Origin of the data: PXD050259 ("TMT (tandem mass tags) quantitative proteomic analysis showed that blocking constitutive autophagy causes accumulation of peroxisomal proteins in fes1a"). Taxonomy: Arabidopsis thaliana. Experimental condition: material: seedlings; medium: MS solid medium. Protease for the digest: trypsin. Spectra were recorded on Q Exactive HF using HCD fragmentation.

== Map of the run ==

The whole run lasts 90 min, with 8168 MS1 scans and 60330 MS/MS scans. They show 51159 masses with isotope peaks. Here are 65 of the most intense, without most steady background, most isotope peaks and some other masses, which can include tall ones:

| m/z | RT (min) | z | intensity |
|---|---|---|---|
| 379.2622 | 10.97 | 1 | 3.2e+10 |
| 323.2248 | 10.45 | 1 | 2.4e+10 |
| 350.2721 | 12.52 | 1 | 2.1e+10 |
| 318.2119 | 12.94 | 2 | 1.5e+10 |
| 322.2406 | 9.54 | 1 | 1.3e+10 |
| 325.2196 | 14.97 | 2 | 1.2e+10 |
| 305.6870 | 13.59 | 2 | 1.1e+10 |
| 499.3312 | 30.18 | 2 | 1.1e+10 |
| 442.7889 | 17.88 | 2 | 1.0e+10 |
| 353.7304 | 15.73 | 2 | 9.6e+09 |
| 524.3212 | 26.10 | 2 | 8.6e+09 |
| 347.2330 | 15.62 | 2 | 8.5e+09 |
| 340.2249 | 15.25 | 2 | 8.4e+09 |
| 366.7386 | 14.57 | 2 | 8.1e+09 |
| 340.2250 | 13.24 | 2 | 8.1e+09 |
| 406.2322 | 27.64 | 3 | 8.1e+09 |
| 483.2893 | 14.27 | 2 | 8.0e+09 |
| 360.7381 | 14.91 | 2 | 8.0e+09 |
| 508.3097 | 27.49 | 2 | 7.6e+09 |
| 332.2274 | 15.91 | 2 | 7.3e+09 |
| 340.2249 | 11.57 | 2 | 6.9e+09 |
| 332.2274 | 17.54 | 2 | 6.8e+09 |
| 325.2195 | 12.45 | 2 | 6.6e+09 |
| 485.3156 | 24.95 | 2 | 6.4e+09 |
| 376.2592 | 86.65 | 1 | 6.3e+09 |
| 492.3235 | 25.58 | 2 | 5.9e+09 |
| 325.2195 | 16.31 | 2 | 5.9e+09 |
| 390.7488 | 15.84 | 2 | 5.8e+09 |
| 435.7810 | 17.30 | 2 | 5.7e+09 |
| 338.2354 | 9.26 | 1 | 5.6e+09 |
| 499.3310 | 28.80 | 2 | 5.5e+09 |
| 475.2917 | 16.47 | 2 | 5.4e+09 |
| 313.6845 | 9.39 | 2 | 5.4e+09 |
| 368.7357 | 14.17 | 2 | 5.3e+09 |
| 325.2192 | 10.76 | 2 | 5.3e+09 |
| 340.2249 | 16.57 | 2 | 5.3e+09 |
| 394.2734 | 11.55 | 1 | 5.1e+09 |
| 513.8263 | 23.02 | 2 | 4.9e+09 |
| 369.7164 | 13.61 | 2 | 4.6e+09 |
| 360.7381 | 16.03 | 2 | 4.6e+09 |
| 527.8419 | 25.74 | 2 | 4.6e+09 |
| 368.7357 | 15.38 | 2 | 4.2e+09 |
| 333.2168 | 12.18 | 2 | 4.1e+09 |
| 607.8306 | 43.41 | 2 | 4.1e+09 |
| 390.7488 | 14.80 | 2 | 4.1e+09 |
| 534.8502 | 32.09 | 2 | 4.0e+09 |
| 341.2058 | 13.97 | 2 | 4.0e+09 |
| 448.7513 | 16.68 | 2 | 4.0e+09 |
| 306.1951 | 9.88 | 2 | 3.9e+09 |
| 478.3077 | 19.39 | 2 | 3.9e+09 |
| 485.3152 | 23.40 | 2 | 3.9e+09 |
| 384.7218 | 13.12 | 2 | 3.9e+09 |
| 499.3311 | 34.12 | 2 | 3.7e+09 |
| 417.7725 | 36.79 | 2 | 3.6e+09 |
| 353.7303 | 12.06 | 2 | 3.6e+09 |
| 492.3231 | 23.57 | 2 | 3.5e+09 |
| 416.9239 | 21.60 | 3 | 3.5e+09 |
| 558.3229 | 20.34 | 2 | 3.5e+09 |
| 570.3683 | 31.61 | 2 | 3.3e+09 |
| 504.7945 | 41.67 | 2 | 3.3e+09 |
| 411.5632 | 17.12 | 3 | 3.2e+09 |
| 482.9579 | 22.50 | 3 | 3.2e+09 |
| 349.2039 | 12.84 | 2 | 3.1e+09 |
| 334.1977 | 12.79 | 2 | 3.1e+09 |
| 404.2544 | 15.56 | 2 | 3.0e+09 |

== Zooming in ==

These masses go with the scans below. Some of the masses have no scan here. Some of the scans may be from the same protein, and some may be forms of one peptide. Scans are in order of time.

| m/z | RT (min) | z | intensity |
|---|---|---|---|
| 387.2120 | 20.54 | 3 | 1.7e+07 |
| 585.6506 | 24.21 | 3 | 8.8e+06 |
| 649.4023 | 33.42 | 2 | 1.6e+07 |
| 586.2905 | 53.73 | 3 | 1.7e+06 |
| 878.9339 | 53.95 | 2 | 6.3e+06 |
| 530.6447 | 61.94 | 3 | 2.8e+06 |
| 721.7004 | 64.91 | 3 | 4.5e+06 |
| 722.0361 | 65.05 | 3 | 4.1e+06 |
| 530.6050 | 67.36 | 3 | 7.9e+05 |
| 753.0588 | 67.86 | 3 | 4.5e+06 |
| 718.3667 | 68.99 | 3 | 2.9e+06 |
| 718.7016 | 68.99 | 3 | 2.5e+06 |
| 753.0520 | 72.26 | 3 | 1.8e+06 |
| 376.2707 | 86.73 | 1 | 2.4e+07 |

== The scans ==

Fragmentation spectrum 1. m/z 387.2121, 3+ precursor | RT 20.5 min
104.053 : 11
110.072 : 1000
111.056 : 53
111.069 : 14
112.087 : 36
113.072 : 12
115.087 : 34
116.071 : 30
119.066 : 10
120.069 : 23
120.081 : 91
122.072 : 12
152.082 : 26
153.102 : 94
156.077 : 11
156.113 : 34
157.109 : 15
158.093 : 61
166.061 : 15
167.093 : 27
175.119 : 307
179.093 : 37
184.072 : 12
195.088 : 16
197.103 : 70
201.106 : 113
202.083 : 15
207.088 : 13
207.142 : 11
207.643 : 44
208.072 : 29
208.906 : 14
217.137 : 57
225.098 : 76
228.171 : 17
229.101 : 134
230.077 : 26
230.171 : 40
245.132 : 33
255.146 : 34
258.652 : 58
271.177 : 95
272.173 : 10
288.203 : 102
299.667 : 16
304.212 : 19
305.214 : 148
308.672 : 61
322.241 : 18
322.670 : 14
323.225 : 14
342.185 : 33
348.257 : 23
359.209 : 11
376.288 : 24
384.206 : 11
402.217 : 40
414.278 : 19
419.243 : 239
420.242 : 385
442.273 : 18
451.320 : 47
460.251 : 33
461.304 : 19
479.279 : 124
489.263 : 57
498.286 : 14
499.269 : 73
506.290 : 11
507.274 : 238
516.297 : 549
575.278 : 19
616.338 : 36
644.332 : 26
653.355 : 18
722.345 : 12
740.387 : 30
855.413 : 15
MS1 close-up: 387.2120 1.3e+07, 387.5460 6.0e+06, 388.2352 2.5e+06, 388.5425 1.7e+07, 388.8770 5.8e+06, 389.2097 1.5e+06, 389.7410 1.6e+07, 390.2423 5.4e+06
Peak assignments: 175.119: y1+, 288.203: y2+, 419.243: y3+, 516.297: y4+, 258.652: y4++, 653.355: y5+, 740.387: y6+, 420.242: b1+, 507.274: b2+, 644.332: b3+, 322.670: b3++, 157.109: y1-H2O+, 158.093: y1-NH3+, 271.177: y2-NH3+, 402.217: y3-NH3+, 498.286: y4-H2O+, 499.269: y4-NH3+, 489.263: b2-H2O+, 479.279: a2+, 616.338: a3+, 197.103: internal SH-CO, 201.106: internal PM-CO, 207.088: internal SH-H2O, 217.137: internal ML-CO, 225.098: internal SH, 229.101: internal PM, 245.132: internal ML, 342.185: internal PML, 104.053: immonium M, 110.072: immonium H, 112.087: immonium R-NH3, 305.214: cleaved tag
Matches: {"[+304.2071]-DSHPMLR": "very strong, 99%"}

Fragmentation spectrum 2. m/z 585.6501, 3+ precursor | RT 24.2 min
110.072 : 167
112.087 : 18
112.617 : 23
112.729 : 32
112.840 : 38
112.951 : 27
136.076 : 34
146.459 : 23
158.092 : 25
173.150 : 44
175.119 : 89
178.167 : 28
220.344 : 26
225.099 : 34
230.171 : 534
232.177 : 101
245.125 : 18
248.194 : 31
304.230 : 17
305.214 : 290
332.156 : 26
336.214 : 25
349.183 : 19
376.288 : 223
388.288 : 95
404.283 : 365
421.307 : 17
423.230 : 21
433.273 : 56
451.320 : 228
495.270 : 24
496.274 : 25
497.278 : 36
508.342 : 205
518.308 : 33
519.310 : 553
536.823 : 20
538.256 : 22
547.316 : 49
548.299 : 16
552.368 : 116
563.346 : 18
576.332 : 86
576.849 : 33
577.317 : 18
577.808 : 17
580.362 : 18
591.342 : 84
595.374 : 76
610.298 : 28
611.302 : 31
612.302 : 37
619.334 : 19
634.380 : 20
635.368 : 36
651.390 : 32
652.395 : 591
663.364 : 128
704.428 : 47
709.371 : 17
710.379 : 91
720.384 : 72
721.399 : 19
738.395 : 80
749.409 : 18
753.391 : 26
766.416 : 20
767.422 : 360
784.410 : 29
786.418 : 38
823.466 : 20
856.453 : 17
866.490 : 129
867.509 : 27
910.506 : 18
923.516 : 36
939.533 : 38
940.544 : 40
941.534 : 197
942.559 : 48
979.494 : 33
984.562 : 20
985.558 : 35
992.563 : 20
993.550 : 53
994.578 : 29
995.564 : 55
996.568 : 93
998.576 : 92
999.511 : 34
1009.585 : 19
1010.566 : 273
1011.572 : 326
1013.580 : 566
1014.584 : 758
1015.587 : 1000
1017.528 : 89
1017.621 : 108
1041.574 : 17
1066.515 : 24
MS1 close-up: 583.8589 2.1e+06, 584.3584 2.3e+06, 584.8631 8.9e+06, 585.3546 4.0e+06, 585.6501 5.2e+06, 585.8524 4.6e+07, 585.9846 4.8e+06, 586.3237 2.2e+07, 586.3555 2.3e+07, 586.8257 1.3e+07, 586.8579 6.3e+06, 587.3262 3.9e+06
Peak assignments: 451.320: y1+, 552.368: y2+, 433.273: b1+, 591.342: b3+, 704.428: b4+, 1066.515: b7+, 336.214: y3-H2O++, 563.346: a3+, 110.072: immonium H, 305.214: cleaved tag
Matches: {"[+304.2071]-QSALC[+57.0215]DSHTK[+304.2071]": "strong, 90%"}
Looks chimeric with: [+304.2071]-NAGYISSR, 2+, precursor 586.32. Ions: 175.119: y1+, 349.183: y3+, 547.316: b3+, 710.379: b4+, 753.391: y7+, 823.466: b5+

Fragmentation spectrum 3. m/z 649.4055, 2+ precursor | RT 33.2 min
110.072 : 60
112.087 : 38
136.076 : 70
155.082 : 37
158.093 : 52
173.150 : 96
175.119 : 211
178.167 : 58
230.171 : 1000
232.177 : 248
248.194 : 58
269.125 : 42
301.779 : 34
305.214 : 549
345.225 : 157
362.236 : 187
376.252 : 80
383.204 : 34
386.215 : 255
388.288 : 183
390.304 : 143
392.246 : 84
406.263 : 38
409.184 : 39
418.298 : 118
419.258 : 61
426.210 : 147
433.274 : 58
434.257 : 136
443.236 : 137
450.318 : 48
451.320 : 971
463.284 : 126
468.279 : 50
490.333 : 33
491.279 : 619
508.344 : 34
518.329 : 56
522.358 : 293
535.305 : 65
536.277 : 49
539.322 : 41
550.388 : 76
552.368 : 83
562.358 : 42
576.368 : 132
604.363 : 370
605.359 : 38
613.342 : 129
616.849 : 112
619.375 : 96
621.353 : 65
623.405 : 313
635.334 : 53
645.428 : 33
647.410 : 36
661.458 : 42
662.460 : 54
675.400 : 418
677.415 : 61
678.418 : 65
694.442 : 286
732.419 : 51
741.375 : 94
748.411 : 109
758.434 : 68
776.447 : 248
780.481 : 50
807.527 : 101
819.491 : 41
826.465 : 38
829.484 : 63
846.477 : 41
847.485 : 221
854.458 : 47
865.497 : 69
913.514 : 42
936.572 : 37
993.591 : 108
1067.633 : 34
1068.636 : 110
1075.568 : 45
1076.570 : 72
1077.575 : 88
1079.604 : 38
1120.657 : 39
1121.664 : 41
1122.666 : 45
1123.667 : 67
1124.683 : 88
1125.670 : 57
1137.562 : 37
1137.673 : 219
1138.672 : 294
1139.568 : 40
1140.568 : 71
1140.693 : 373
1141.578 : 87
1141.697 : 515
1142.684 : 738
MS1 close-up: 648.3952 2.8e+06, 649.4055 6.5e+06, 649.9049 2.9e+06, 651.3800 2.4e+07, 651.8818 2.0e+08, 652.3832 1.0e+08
Peak assignments: 451.320: y1+, 522.358: y2+, 623.405: y3+, 694.442: y4+, 807.527: y5+, 936.572: y6+, 362.236: b1+, 491.279: b2+, 604.363: b3+, 675.400: b4+, 776.447: b5+, 847.485: b6+, 677.415: y4-NH3+, 758.434: b5-H2O+, 463.284: a2+, 576.368: a3+, 819.491: a6+, 305.214: cleaved tag
Matches: {"[+304.2071]-GEIATAK[+304.2071]": "strong, 95%"}

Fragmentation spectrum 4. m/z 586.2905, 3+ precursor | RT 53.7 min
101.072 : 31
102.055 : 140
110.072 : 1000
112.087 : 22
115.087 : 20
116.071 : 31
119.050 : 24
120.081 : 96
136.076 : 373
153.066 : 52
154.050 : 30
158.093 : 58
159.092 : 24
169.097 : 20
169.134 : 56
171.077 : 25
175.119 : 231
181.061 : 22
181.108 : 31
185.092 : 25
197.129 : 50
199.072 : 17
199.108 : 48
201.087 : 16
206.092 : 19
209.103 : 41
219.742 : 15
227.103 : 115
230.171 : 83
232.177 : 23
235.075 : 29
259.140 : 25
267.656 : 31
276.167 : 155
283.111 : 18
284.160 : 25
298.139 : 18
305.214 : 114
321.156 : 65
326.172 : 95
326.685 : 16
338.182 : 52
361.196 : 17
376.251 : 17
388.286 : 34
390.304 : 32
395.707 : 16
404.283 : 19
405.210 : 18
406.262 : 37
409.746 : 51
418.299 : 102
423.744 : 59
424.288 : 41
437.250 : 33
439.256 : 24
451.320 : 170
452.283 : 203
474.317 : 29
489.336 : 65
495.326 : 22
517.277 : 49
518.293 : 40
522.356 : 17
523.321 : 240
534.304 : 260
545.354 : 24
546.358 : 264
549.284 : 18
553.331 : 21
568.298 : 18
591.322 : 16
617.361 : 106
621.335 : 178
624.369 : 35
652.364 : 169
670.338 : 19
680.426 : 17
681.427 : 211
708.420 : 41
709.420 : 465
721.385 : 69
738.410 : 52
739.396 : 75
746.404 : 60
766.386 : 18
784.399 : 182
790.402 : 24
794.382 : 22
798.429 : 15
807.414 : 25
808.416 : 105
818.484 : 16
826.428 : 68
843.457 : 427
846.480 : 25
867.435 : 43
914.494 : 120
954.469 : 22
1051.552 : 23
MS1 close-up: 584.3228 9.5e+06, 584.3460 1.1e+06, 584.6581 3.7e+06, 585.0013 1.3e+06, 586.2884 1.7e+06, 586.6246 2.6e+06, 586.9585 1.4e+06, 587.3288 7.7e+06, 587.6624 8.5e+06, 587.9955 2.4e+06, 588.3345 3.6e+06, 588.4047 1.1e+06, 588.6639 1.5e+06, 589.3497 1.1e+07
Peak assignments: 175.119: y1+, 338.182: y2+, 437.250: y3+, 534.304: y4+, 267.656: y4++, 621.335: y5+, 784.399: y6+, 452.283: b1+, 523.321: b2+, 652.364: b3+, 739.396: b4+, 826.428: b5+, 158.093: y1-NH3+, 321.156: y2-NH3+, 517.277: y4-NH3+, 259.140: y4-NH3++, 766.386: y6-H2O+, 867.435: y7-CH4SO+, 954.469: y8-CH4SO+, 721.385: b4-H2O+, 808.416: b5-H2O+, 424.288: a1+, 495.326: a2+, 624.369: a3+, 798.429: a5+, 284.160: internal SPV, 102.055: immonium E, 112.087: immonium R-NH3, 120.081: immonium F, 136.076: immonium Y, 305.214: cleaved tag
Matches: {"[+304.2071]-FAESSM[+15.9949]YSPVYR": "very strong, 99%"}

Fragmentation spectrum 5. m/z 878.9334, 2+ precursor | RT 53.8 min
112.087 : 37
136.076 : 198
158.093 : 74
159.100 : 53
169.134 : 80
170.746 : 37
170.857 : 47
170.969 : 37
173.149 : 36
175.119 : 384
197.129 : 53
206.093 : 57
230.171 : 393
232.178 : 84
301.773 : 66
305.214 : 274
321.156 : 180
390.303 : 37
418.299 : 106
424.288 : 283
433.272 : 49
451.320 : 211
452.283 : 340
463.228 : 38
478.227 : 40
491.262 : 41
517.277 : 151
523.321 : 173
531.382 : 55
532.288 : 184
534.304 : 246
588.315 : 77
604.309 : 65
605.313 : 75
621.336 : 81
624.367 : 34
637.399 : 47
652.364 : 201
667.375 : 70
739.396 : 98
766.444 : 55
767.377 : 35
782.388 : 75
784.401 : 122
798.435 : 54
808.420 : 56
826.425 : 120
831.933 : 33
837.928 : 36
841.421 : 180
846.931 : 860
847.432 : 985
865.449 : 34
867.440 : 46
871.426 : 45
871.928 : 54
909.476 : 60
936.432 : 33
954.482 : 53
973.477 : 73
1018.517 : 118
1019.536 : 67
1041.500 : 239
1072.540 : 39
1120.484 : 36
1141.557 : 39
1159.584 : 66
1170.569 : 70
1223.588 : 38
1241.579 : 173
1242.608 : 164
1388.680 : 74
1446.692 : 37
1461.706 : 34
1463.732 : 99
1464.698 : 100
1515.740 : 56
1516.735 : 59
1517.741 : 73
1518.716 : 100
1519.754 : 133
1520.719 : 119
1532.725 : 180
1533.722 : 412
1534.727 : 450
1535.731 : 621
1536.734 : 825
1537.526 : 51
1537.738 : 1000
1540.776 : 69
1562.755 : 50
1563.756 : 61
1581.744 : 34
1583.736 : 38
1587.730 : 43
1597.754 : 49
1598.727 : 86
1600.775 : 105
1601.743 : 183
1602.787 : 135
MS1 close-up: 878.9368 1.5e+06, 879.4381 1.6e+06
The same neutral mass as scan 4, at another charge and at about the same time. Recurring here: that scan's b2+, b3+, b4+, b5+, y1+, y4+, y5+ and y6+.
Peak assignments: 175.119: y1+, 534.304: y4+, 621.336: y5+, 784.401: y6+, 452.283: b1+, 523.321: b2+, 652.364: b3+, 739.396: b4+, 826.425: b5+, 158.093: y1-NH3+, 321.156: y2-NH3+, 517.277: y4-NH3+, 604.309: y5-NH3+, 767.377: y6-NH3+, 867.440: y7-CH4SO+, 1041.500: y9-CH4SO+, 1241.579: y11-CH4SO+, 808.420: b5-H2O+, 424.288: a1+, 624.367: a3+, 798.435: a5+, 846.931: parent-CH4SO++, 112.087: immonium R-NH3, 136.076: immonium Y, 305.214: cleaved tag, 847.432: parent-CH4SO++ isotope
Matches: {"[+304.2071]-FAESSM[+15.9949]YSPVYR": "very strong, 99%"}

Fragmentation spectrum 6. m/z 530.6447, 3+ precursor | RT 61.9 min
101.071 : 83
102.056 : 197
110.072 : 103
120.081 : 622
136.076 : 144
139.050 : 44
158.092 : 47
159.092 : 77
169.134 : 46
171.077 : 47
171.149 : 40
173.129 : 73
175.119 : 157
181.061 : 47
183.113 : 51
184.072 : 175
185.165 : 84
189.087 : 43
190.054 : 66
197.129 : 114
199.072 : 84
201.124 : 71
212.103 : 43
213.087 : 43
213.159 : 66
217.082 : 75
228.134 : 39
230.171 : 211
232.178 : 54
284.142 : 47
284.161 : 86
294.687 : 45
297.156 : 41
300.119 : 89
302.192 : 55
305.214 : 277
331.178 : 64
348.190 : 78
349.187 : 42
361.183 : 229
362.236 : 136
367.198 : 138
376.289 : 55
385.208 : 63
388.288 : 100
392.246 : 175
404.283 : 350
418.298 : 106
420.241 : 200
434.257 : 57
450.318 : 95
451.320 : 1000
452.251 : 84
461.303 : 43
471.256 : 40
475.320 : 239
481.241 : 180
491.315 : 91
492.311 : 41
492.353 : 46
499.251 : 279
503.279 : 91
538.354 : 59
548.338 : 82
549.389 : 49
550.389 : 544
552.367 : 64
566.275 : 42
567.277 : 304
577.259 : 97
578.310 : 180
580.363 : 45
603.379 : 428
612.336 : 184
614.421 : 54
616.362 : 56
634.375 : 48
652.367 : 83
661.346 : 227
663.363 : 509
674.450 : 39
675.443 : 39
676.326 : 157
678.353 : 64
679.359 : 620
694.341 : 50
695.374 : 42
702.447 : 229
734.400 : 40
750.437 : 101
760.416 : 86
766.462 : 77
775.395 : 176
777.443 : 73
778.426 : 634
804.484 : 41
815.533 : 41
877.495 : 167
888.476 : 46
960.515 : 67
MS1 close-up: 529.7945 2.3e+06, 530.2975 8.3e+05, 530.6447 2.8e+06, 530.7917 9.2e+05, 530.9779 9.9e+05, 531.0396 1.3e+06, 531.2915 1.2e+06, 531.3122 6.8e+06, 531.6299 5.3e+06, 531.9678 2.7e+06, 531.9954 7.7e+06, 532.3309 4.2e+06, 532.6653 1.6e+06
Peak assignments: 175.119: y1+, 361.183: y3+, 577.259: y5+, 676.326: y6+, 775.395: y7+, 888.476: y8+, 362.236: b1+, 475.320: b2+, 603.379: b3+, 702.447: b4+, 815.533: b5+, 158.092: y1-NH3+, 674.450: a4+, 101.071: immonium Q, 102.056: immonium E, 305.214: cleaved tag
Matches: {"[+304.2071]-GIQVIVVTDGER": "strong, 90%"}

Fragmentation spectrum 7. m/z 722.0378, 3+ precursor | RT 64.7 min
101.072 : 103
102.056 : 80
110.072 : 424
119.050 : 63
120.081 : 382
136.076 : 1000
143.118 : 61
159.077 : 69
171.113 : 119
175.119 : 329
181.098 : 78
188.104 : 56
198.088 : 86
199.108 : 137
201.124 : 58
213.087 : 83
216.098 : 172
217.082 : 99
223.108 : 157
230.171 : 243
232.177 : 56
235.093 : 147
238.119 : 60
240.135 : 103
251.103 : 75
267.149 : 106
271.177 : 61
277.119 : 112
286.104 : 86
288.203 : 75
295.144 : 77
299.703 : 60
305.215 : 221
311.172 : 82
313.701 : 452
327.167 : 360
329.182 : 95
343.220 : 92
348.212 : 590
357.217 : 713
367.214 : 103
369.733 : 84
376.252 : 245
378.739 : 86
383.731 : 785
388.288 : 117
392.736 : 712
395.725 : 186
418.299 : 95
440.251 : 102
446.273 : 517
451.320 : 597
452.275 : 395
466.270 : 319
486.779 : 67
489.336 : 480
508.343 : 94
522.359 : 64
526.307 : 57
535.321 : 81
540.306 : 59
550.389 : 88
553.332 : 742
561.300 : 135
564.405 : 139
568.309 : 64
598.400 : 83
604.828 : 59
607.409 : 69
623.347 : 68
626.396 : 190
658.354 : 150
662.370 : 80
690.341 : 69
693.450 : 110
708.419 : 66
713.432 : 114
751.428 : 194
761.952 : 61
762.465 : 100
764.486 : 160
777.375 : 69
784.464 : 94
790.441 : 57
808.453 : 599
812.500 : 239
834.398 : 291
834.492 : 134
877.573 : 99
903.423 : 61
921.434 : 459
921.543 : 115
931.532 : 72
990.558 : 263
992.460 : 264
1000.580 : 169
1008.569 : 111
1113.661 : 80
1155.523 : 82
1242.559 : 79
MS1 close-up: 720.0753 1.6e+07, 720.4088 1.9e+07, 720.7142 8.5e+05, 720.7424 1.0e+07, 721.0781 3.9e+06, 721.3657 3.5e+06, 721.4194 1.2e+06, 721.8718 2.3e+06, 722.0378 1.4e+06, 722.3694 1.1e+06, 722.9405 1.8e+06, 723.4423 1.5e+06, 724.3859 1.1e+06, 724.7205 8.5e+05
Peak assignments: 175.119: y1+, 288.203: y2+, 446.273: y4+, 561.300: y5+, 690.341: y6+, 777.375: y7+, 834.398: y8+, 921.434: y9+, 992.460: y10+, 1155.523: y11+, 1242.559: y12+, 553.332: b2+, 751.428: b4+, 808.453: b5+, 921.543: b6+, 1008.569: b7+, 271.177: y2-NH3+, 903.423: y9-H2O+, 535.321: b2-H2O+, 790.441: b5-H2O+, 990.558: b7-H2O+, 198.088: internal ASG-H2O, 216.098: internal ASG, 102.056: immonium E, 120.081: immonium F, 136.076: immonium Y, 305.215: cleaved tag
Matches: {"[+304.2071]-FTPTGLSYASGSEDGTIR picked at isotope +1": "very strong, 99%"}

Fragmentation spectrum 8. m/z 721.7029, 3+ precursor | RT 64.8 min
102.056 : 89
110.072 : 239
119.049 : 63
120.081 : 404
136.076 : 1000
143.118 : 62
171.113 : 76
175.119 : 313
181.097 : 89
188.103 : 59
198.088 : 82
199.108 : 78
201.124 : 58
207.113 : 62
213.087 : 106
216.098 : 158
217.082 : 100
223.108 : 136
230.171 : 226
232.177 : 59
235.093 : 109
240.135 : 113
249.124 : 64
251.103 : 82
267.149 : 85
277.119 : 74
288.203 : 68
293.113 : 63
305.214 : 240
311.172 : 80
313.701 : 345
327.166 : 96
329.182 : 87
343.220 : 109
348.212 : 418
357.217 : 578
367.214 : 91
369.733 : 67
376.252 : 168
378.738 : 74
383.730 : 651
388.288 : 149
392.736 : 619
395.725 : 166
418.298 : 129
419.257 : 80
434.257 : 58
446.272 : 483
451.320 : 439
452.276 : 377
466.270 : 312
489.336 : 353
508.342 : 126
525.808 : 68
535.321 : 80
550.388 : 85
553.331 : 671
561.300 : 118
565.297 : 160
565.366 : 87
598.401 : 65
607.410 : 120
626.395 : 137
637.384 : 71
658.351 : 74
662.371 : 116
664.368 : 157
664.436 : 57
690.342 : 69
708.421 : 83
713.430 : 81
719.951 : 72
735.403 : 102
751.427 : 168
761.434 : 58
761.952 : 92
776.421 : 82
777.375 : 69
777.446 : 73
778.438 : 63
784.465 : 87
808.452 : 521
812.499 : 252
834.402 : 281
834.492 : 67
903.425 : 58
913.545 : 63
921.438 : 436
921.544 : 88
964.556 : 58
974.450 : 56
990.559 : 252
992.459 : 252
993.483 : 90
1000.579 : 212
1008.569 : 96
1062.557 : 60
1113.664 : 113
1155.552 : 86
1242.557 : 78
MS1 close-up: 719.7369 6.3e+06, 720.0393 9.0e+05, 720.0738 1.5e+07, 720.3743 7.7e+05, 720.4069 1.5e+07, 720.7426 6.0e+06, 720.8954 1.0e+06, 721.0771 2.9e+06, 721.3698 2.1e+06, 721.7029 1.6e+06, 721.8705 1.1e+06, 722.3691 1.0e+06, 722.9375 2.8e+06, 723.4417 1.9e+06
Peak assignments: 175.119: y1+, 288.203: y2+, 446.272: y4+, 561.300: y5+, 690.342: y6+, 777.375: y7+, 834.402: y8+, 992.459: y10+, 1242.557: y12+, 553.331: b2+, 751.427: b4+, 808.452: b5+, 921.544: b6+, 1008.569: b7+, 903.425: y9-H2O+, 974.450: y10-H2O+, 535.321: b2-H2O+, 990.559: b7-H2O+, 198.088: internal ASG-H2O, 216.098: internal ASG, 102.056: immonium E, 120.081: immonium F, 136.076: immonium Y, 305.214: cleaved tag
Matches: {"[+304.2071]-FTPTGLSYASGSEDGTIR": "very strong, 99%"}

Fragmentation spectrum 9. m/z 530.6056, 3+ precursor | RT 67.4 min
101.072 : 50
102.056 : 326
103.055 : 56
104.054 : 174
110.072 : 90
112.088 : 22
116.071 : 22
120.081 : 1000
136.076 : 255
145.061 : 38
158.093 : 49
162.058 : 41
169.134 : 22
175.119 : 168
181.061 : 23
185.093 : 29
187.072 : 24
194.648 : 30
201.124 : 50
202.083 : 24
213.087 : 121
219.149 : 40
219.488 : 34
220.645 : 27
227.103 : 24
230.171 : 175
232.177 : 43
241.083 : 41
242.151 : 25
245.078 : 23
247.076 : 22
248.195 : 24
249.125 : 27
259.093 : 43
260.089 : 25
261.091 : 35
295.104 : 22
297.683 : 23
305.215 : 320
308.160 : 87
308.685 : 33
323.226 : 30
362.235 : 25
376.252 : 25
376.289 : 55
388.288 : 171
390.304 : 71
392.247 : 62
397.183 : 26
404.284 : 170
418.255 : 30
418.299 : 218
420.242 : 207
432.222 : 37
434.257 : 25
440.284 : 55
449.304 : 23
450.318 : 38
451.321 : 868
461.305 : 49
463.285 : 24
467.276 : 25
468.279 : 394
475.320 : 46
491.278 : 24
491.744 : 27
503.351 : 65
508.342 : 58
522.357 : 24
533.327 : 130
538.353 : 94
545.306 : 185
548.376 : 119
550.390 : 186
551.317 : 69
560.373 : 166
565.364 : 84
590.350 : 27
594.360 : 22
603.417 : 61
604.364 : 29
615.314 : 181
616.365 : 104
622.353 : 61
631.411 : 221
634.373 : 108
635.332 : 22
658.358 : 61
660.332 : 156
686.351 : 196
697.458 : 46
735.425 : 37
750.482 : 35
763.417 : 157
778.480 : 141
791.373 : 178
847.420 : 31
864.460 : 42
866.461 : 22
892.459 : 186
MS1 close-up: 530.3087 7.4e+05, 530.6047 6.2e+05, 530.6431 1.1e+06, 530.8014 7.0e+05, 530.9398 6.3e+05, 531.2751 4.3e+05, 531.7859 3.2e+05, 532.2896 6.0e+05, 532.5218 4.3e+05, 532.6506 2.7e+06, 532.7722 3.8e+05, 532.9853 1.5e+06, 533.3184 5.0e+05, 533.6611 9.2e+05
Peak assignments: 175.119: y1+, 432.222: y3+, 545.306: y4+, 660.332: y5+, 791.373: y6+, 468.279: b1+, 615.314: b2+, 686.351: b3+, 158.093: y1-NH3+, 551.317: b2-CH4SO+, 622.353: b3-CH4SO+, 440.284: a1+, 658.358: a3+, 101.072: immonium Q, 102.056: immonium E, 104.054: immonium M, 112.088: immonium R-NH3, 136.076: immonium Y, 305.215: cleaved tag
Matches: {"[+304.2071]-YM[+15.9949]ALMDLQER": "very strong, 99%"}

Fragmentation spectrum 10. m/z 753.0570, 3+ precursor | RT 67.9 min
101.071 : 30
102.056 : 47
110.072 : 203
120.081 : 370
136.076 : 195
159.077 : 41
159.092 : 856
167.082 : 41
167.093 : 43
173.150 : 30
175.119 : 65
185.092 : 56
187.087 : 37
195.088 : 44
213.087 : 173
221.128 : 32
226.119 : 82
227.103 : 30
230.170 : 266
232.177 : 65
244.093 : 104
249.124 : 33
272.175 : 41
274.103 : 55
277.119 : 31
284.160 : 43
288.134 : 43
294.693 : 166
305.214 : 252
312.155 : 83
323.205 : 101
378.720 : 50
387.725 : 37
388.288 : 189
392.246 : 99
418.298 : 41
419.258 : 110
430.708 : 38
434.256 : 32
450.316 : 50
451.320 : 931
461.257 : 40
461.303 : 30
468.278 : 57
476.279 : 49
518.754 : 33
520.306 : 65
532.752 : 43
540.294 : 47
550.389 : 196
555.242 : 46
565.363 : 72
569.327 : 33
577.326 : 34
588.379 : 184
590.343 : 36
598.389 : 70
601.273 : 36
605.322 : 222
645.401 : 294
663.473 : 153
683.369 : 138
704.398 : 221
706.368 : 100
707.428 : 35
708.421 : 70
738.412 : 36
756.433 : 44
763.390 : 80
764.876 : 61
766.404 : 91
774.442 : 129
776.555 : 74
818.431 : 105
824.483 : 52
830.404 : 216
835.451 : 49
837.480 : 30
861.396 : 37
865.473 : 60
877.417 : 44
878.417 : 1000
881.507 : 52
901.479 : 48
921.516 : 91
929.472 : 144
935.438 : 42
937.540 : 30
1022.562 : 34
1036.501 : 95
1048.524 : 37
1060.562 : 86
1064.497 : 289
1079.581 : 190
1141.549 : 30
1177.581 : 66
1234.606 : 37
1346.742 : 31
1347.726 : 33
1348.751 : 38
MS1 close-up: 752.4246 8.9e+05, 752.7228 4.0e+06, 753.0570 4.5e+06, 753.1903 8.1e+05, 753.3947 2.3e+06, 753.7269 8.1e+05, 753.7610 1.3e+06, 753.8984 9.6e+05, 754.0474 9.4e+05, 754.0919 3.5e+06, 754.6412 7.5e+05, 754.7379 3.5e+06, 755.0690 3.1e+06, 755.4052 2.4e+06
Peak assignments: 451.320: y1+, 588.379: y2+, 294.693: y2++, 645.401: y3+, 323.205: y3++, 774.442: y4+, 387.725: y4++, 921.516: y5+, 461.257: y5++, 1022.562: y6+, 1079.581: y7+, 540.294: y7++, 419.258: b1+, 476.279: b2+, 605.322: b3+, 706.368: b4+, 763.390: b5+, 878.417: b6+, 1064.497: b7+, 1177.581: b8+, 1234.606: b9+, 756.433: y4-H2O+, 378.720: y4-H2O++, 861.396: b6-NH3+, 577.326: a3+, 1036.501: a7+, 159.077: internal TG, 167.093: internal GH-CO, 195.088: internal GH, 221.128: internal TF-CO, 249.124: internal TF, 274.103: internal TGD, 277.119: internal FE, 102.056: immonium E, 110.072: immonium H, 120.081: immonium F, 159.092: immonium W, 305.214: cleaved tag
Matches: {"[+304.2071]-NGETGDWIGTFEGHK[+304.2071] picked at isotope +1": "very strong, 99%"}

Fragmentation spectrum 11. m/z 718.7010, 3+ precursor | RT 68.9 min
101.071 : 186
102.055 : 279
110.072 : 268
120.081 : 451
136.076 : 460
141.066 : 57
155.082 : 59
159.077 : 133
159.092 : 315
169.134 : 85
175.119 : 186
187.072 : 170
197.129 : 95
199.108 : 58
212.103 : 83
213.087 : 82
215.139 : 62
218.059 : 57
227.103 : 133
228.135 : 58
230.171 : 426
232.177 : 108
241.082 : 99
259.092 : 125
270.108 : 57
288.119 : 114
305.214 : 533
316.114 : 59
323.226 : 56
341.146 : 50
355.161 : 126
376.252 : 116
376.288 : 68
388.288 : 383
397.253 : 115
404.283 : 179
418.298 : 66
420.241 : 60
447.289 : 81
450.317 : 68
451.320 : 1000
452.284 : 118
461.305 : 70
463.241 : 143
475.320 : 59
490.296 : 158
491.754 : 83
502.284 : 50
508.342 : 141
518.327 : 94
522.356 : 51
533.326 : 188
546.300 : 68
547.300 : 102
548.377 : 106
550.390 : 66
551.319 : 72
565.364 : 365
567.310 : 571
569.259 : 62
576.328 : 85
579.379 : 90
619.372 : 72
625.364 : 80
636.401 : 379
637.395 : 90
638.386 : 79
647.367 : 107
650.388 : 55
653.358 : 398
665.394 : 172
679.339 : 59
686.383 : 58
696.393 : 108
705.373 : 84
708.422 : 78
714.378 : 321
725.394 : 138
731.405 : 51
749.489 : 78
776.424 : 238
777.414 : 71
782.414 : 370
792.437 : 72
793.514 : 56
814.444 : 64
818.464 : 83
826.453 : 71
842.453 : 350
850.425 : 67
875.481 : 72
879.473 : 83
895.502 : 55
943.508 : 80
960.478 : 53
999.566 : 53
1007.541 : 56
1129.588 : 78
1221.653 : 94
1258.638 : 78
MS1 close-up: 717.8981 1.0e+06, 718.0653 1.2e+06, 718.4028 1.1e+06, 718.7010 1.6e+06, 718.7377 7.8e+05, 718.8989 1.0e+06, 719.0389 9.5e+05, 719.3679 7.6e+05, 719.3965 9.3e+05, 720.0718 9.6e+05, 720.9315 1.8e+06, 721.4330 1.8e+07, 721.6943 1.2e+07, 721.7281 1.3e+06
Peak assignments: 451.320: y1+, 565.364: y2+, 725.394: y3+, 782.414: y4+, 895.502: y5+, 452.284: b1+, 567.310: b2+, 714.378: b3+, 686.383: a3+, 270.108: internal TGE-H2O, 288.119: internal TGE, 316.114: internal GEE, 101.071: immonium Q, 102.055: immonium E, 120.081: immonium F, 305.214: cleaved tag
Matches: {"[+304.2071]-FDFQTGEEIGC[+57.0215]NK[+304.2071] picked at isotope +1": "very strong, 99%"}

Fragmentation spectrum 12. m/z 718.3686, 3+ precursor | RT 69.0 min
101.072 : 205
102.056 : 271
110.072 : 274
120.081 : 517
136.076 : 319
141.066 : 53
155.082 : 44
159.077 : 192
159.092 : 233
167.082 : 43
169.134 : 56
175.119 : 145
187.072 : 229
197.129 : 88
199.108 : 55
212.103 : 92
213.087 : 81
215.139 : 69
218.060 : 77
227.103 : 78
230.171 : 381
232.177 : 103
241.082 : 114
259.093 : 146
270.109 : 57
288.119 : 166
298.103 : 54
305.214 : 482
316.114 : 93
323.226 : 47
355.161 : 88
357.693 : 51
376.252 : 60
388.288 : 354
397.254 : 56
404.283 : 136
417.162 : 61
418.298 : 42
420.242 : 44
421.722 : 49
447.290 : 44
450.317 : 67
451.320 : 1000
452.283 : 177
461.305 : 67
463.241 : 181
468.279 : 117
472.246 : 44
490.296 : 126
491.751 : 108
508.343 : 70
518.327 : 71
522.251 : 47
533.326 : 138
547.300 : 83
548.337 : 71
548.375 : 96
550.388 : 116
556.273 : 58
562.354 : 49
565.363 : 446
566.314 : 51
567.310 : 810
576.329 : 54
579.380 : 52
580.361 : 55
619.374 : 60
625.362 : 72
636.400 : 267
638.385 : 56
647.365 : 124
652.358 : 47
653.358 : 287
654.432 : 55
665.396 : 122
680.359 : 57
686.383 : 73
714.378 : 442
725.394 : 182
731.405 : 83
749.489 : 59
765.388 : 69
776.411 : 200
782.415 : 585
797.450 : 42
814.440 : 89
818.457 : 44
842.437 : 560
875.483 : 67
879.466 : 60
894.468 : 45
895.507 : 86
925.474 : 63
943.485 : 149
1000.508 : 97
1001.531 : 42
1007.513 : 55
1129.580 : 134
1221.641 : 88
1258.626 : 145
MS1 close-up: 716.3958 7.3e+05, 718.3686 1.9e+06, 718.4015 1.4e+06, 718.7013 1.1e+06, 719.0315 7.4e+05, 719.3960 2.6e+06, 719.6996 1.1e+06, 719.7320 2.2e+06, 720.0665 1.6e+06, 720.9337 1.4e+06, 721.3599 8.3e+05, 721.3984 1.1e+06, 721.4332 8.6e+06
Peak assignments: 451.320: y1+, 565.363: y2+, 725.394: y3+, 782.415: y4+, 895.507: y5+, 452.283: b1+, 567.310: b2+, 714.378: b3+, 842.437: b4+, 943.485: b5+, 1000.508: b6+, 548.337: y2-NH3+, 765.388: y4-NH3+, 1007.513: y6-NH3+, 925.474: b5-H2O+, 686.383: a3+, 814.440: a4+, 270.109: internal TGE-H2O, 288.119: internal TGE, 298.103: internal GEE-H2O, 316.114: internal GEE, 417.162: internal TGEE, 101.072: immonium Q, 102.056: immonium E, 120.081: immonium F, 305.214: cleaved tag
Matches: {"[+304.2071]-FDFQTGEEIGC[+57.0215]NK[+304.2071]": "very strong, 99%"}

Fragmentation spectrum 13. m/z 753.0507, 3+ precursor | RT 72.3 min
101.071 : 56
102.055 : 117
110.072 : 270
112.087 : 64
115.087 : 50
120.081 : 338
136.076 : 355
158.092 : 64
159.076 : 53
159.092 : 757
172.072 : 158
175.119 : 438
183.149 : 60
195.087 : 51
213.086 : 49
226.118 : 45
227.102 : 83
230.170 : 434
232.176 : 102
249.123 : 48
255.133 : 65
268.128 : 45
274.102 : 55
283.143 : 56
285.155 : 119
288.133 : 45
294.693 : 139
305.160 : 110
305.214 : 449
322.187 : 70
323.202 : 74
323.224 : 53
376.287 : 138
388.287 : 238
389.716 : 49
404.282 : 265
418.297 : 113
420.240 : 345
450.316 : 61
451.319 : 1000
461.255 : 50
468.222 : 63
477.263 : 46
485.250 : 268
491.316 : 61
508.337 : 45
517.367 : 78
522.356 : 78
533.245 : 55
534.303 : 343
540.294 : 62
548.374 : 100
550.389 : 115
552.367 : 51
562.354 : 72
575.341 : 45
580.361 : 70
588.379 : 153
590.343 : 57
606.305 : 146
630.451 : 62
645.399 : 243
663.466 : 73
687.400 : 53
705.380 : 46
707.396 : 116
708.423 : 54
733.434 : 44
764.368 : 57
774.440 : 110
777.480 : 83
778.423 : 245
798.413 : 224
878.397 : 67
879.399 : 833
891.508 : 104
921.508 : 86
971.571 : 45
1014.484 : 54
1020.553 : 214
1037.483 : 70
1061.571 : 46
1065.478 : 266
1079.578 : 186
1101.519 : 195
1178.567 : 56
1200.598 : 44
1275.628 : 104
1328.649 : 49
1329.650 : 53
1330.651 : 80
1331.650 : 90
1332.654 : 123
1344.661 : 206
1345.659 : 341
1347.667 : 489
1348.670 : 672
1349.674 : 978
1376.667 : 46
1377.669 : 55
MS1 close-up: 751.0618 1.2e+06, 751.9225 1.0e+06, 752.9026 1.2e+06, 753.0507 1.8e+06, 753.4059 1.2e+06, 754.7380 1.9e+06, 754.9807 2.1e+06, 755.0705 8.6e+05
Peak assignments: 451.319: y1+, 588.379: y2+, 294.693: y2++, 645.399: y3+, 323.202: y3++, 774.440: y4+, 921.508: y5+, 461.255: y5++, 1079.578: y7+, 540.294: y7++, 420.240: b1+, 477.263: b2+, 606.305: b3+, 764.368: b5+, 879.399: b6+, 1065.478: b7+, 1178.567: b8+, 1061.571: y7-H2O+, 1037.483: a7+, 274.102: internal TGD, 102.055: immonium E, 110.072: immonium H, 120.081: immonium F, 159.092: immonium W, 305.214: cleaved tag
Matches: {"[+304.2071]-N[+0.9840]GETGDWIGTFEGHK[+304.2071]": "very strong, 99%"}

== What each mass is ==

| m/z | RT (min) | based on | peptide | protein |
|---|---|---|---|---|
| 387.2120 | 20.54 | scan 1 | [+304.2071]-DSHPMLR | Serine-threonine kinase receptor-associated protein (Q9SSS7) |
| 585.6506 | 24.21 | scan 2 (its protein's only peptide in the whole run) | [+304.2071]-QSALC[+57.0215]DSHTK[+304.2071] | PP2AB2 (rests on one peptide) |
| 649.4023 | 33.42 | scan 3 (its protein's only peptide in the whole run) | [+304.2071]-GEIATAK[+304.2071] | GLO4 (rests on one peptide) |
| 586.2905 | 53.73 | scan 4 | [+304.2071]-FAESSM[+15.9949]YSPVYR | NADP-ME2 |
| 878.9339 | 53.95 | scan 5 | [+304.2071]-FAESSM[+15.9949]YSPVYR | NADP-ME2 |
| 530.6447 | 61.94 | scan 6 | [+304.2071]-GIQVIVVTDGER | NADP-ME2 (or a close relative) |
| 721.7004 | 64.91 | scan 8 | [+304.2071]-FTPTGLSYASGSEDGTIR | Serine-threonine kinase receptor-associated protein (Q9SSS7) |
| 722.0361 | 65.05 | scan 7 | [+304.2071]-FTPTGLSYASGSEDGTIR picked at isotope +1 | Serine-threonine kinase receptor-associated protein (Q9SSS7) |
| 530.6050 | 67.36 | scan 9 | [+304.2071]-YM[+15.9949]ALMDLQER | NADP-ME2 (or a close relative) |
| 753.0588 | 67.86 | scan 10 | [+304.2071]-NGETGDWIGTFEGHK[+304.2071] picked at isotope +1 | Serine-threonine kinase receptor-associated protein (Q9SSS7) |
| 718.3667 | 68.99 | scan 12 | [+304.2071]-FDFQTGEEIGC[+57.0215]NK[+304.2071] | a variant or close relative of Serine-threonine kinase receptor-associated protein (Q9SSS7) |
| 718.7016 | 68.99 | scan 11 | [+304.2071]-FDFQTGEEIGC[+57.0215]NK[+304.2071] picked at isotope +1 | a variant or close relative of Serine-threonine kinase receptor-associated protein (Q9SSS7) |
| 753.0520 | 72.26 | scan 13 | [+304.2071]-N[+0.9840]GETGDWIGTFEGHK[+304.2071] | Serine-threonine kinase receptor-associated protein (Q9SSS7) |
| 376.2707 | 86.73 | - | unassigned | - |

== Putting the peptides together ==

- Scans 1, 7, 8, 10, 11, 12 and 13: 4 peptides of Serine-threonine kinase receptor-associated protein (At1g52730, Q9SSS7) or of its close relatives.
- Scans 4, 5, 6 and 9: 3 peptides of NADP-dependent malic enzyme 2 (NADP-ME2, Q9LYG3). These scans cover residues 106-115, 178-189 and 574-585 of its 588 residues. 2 of the peptides could also come from a close relative.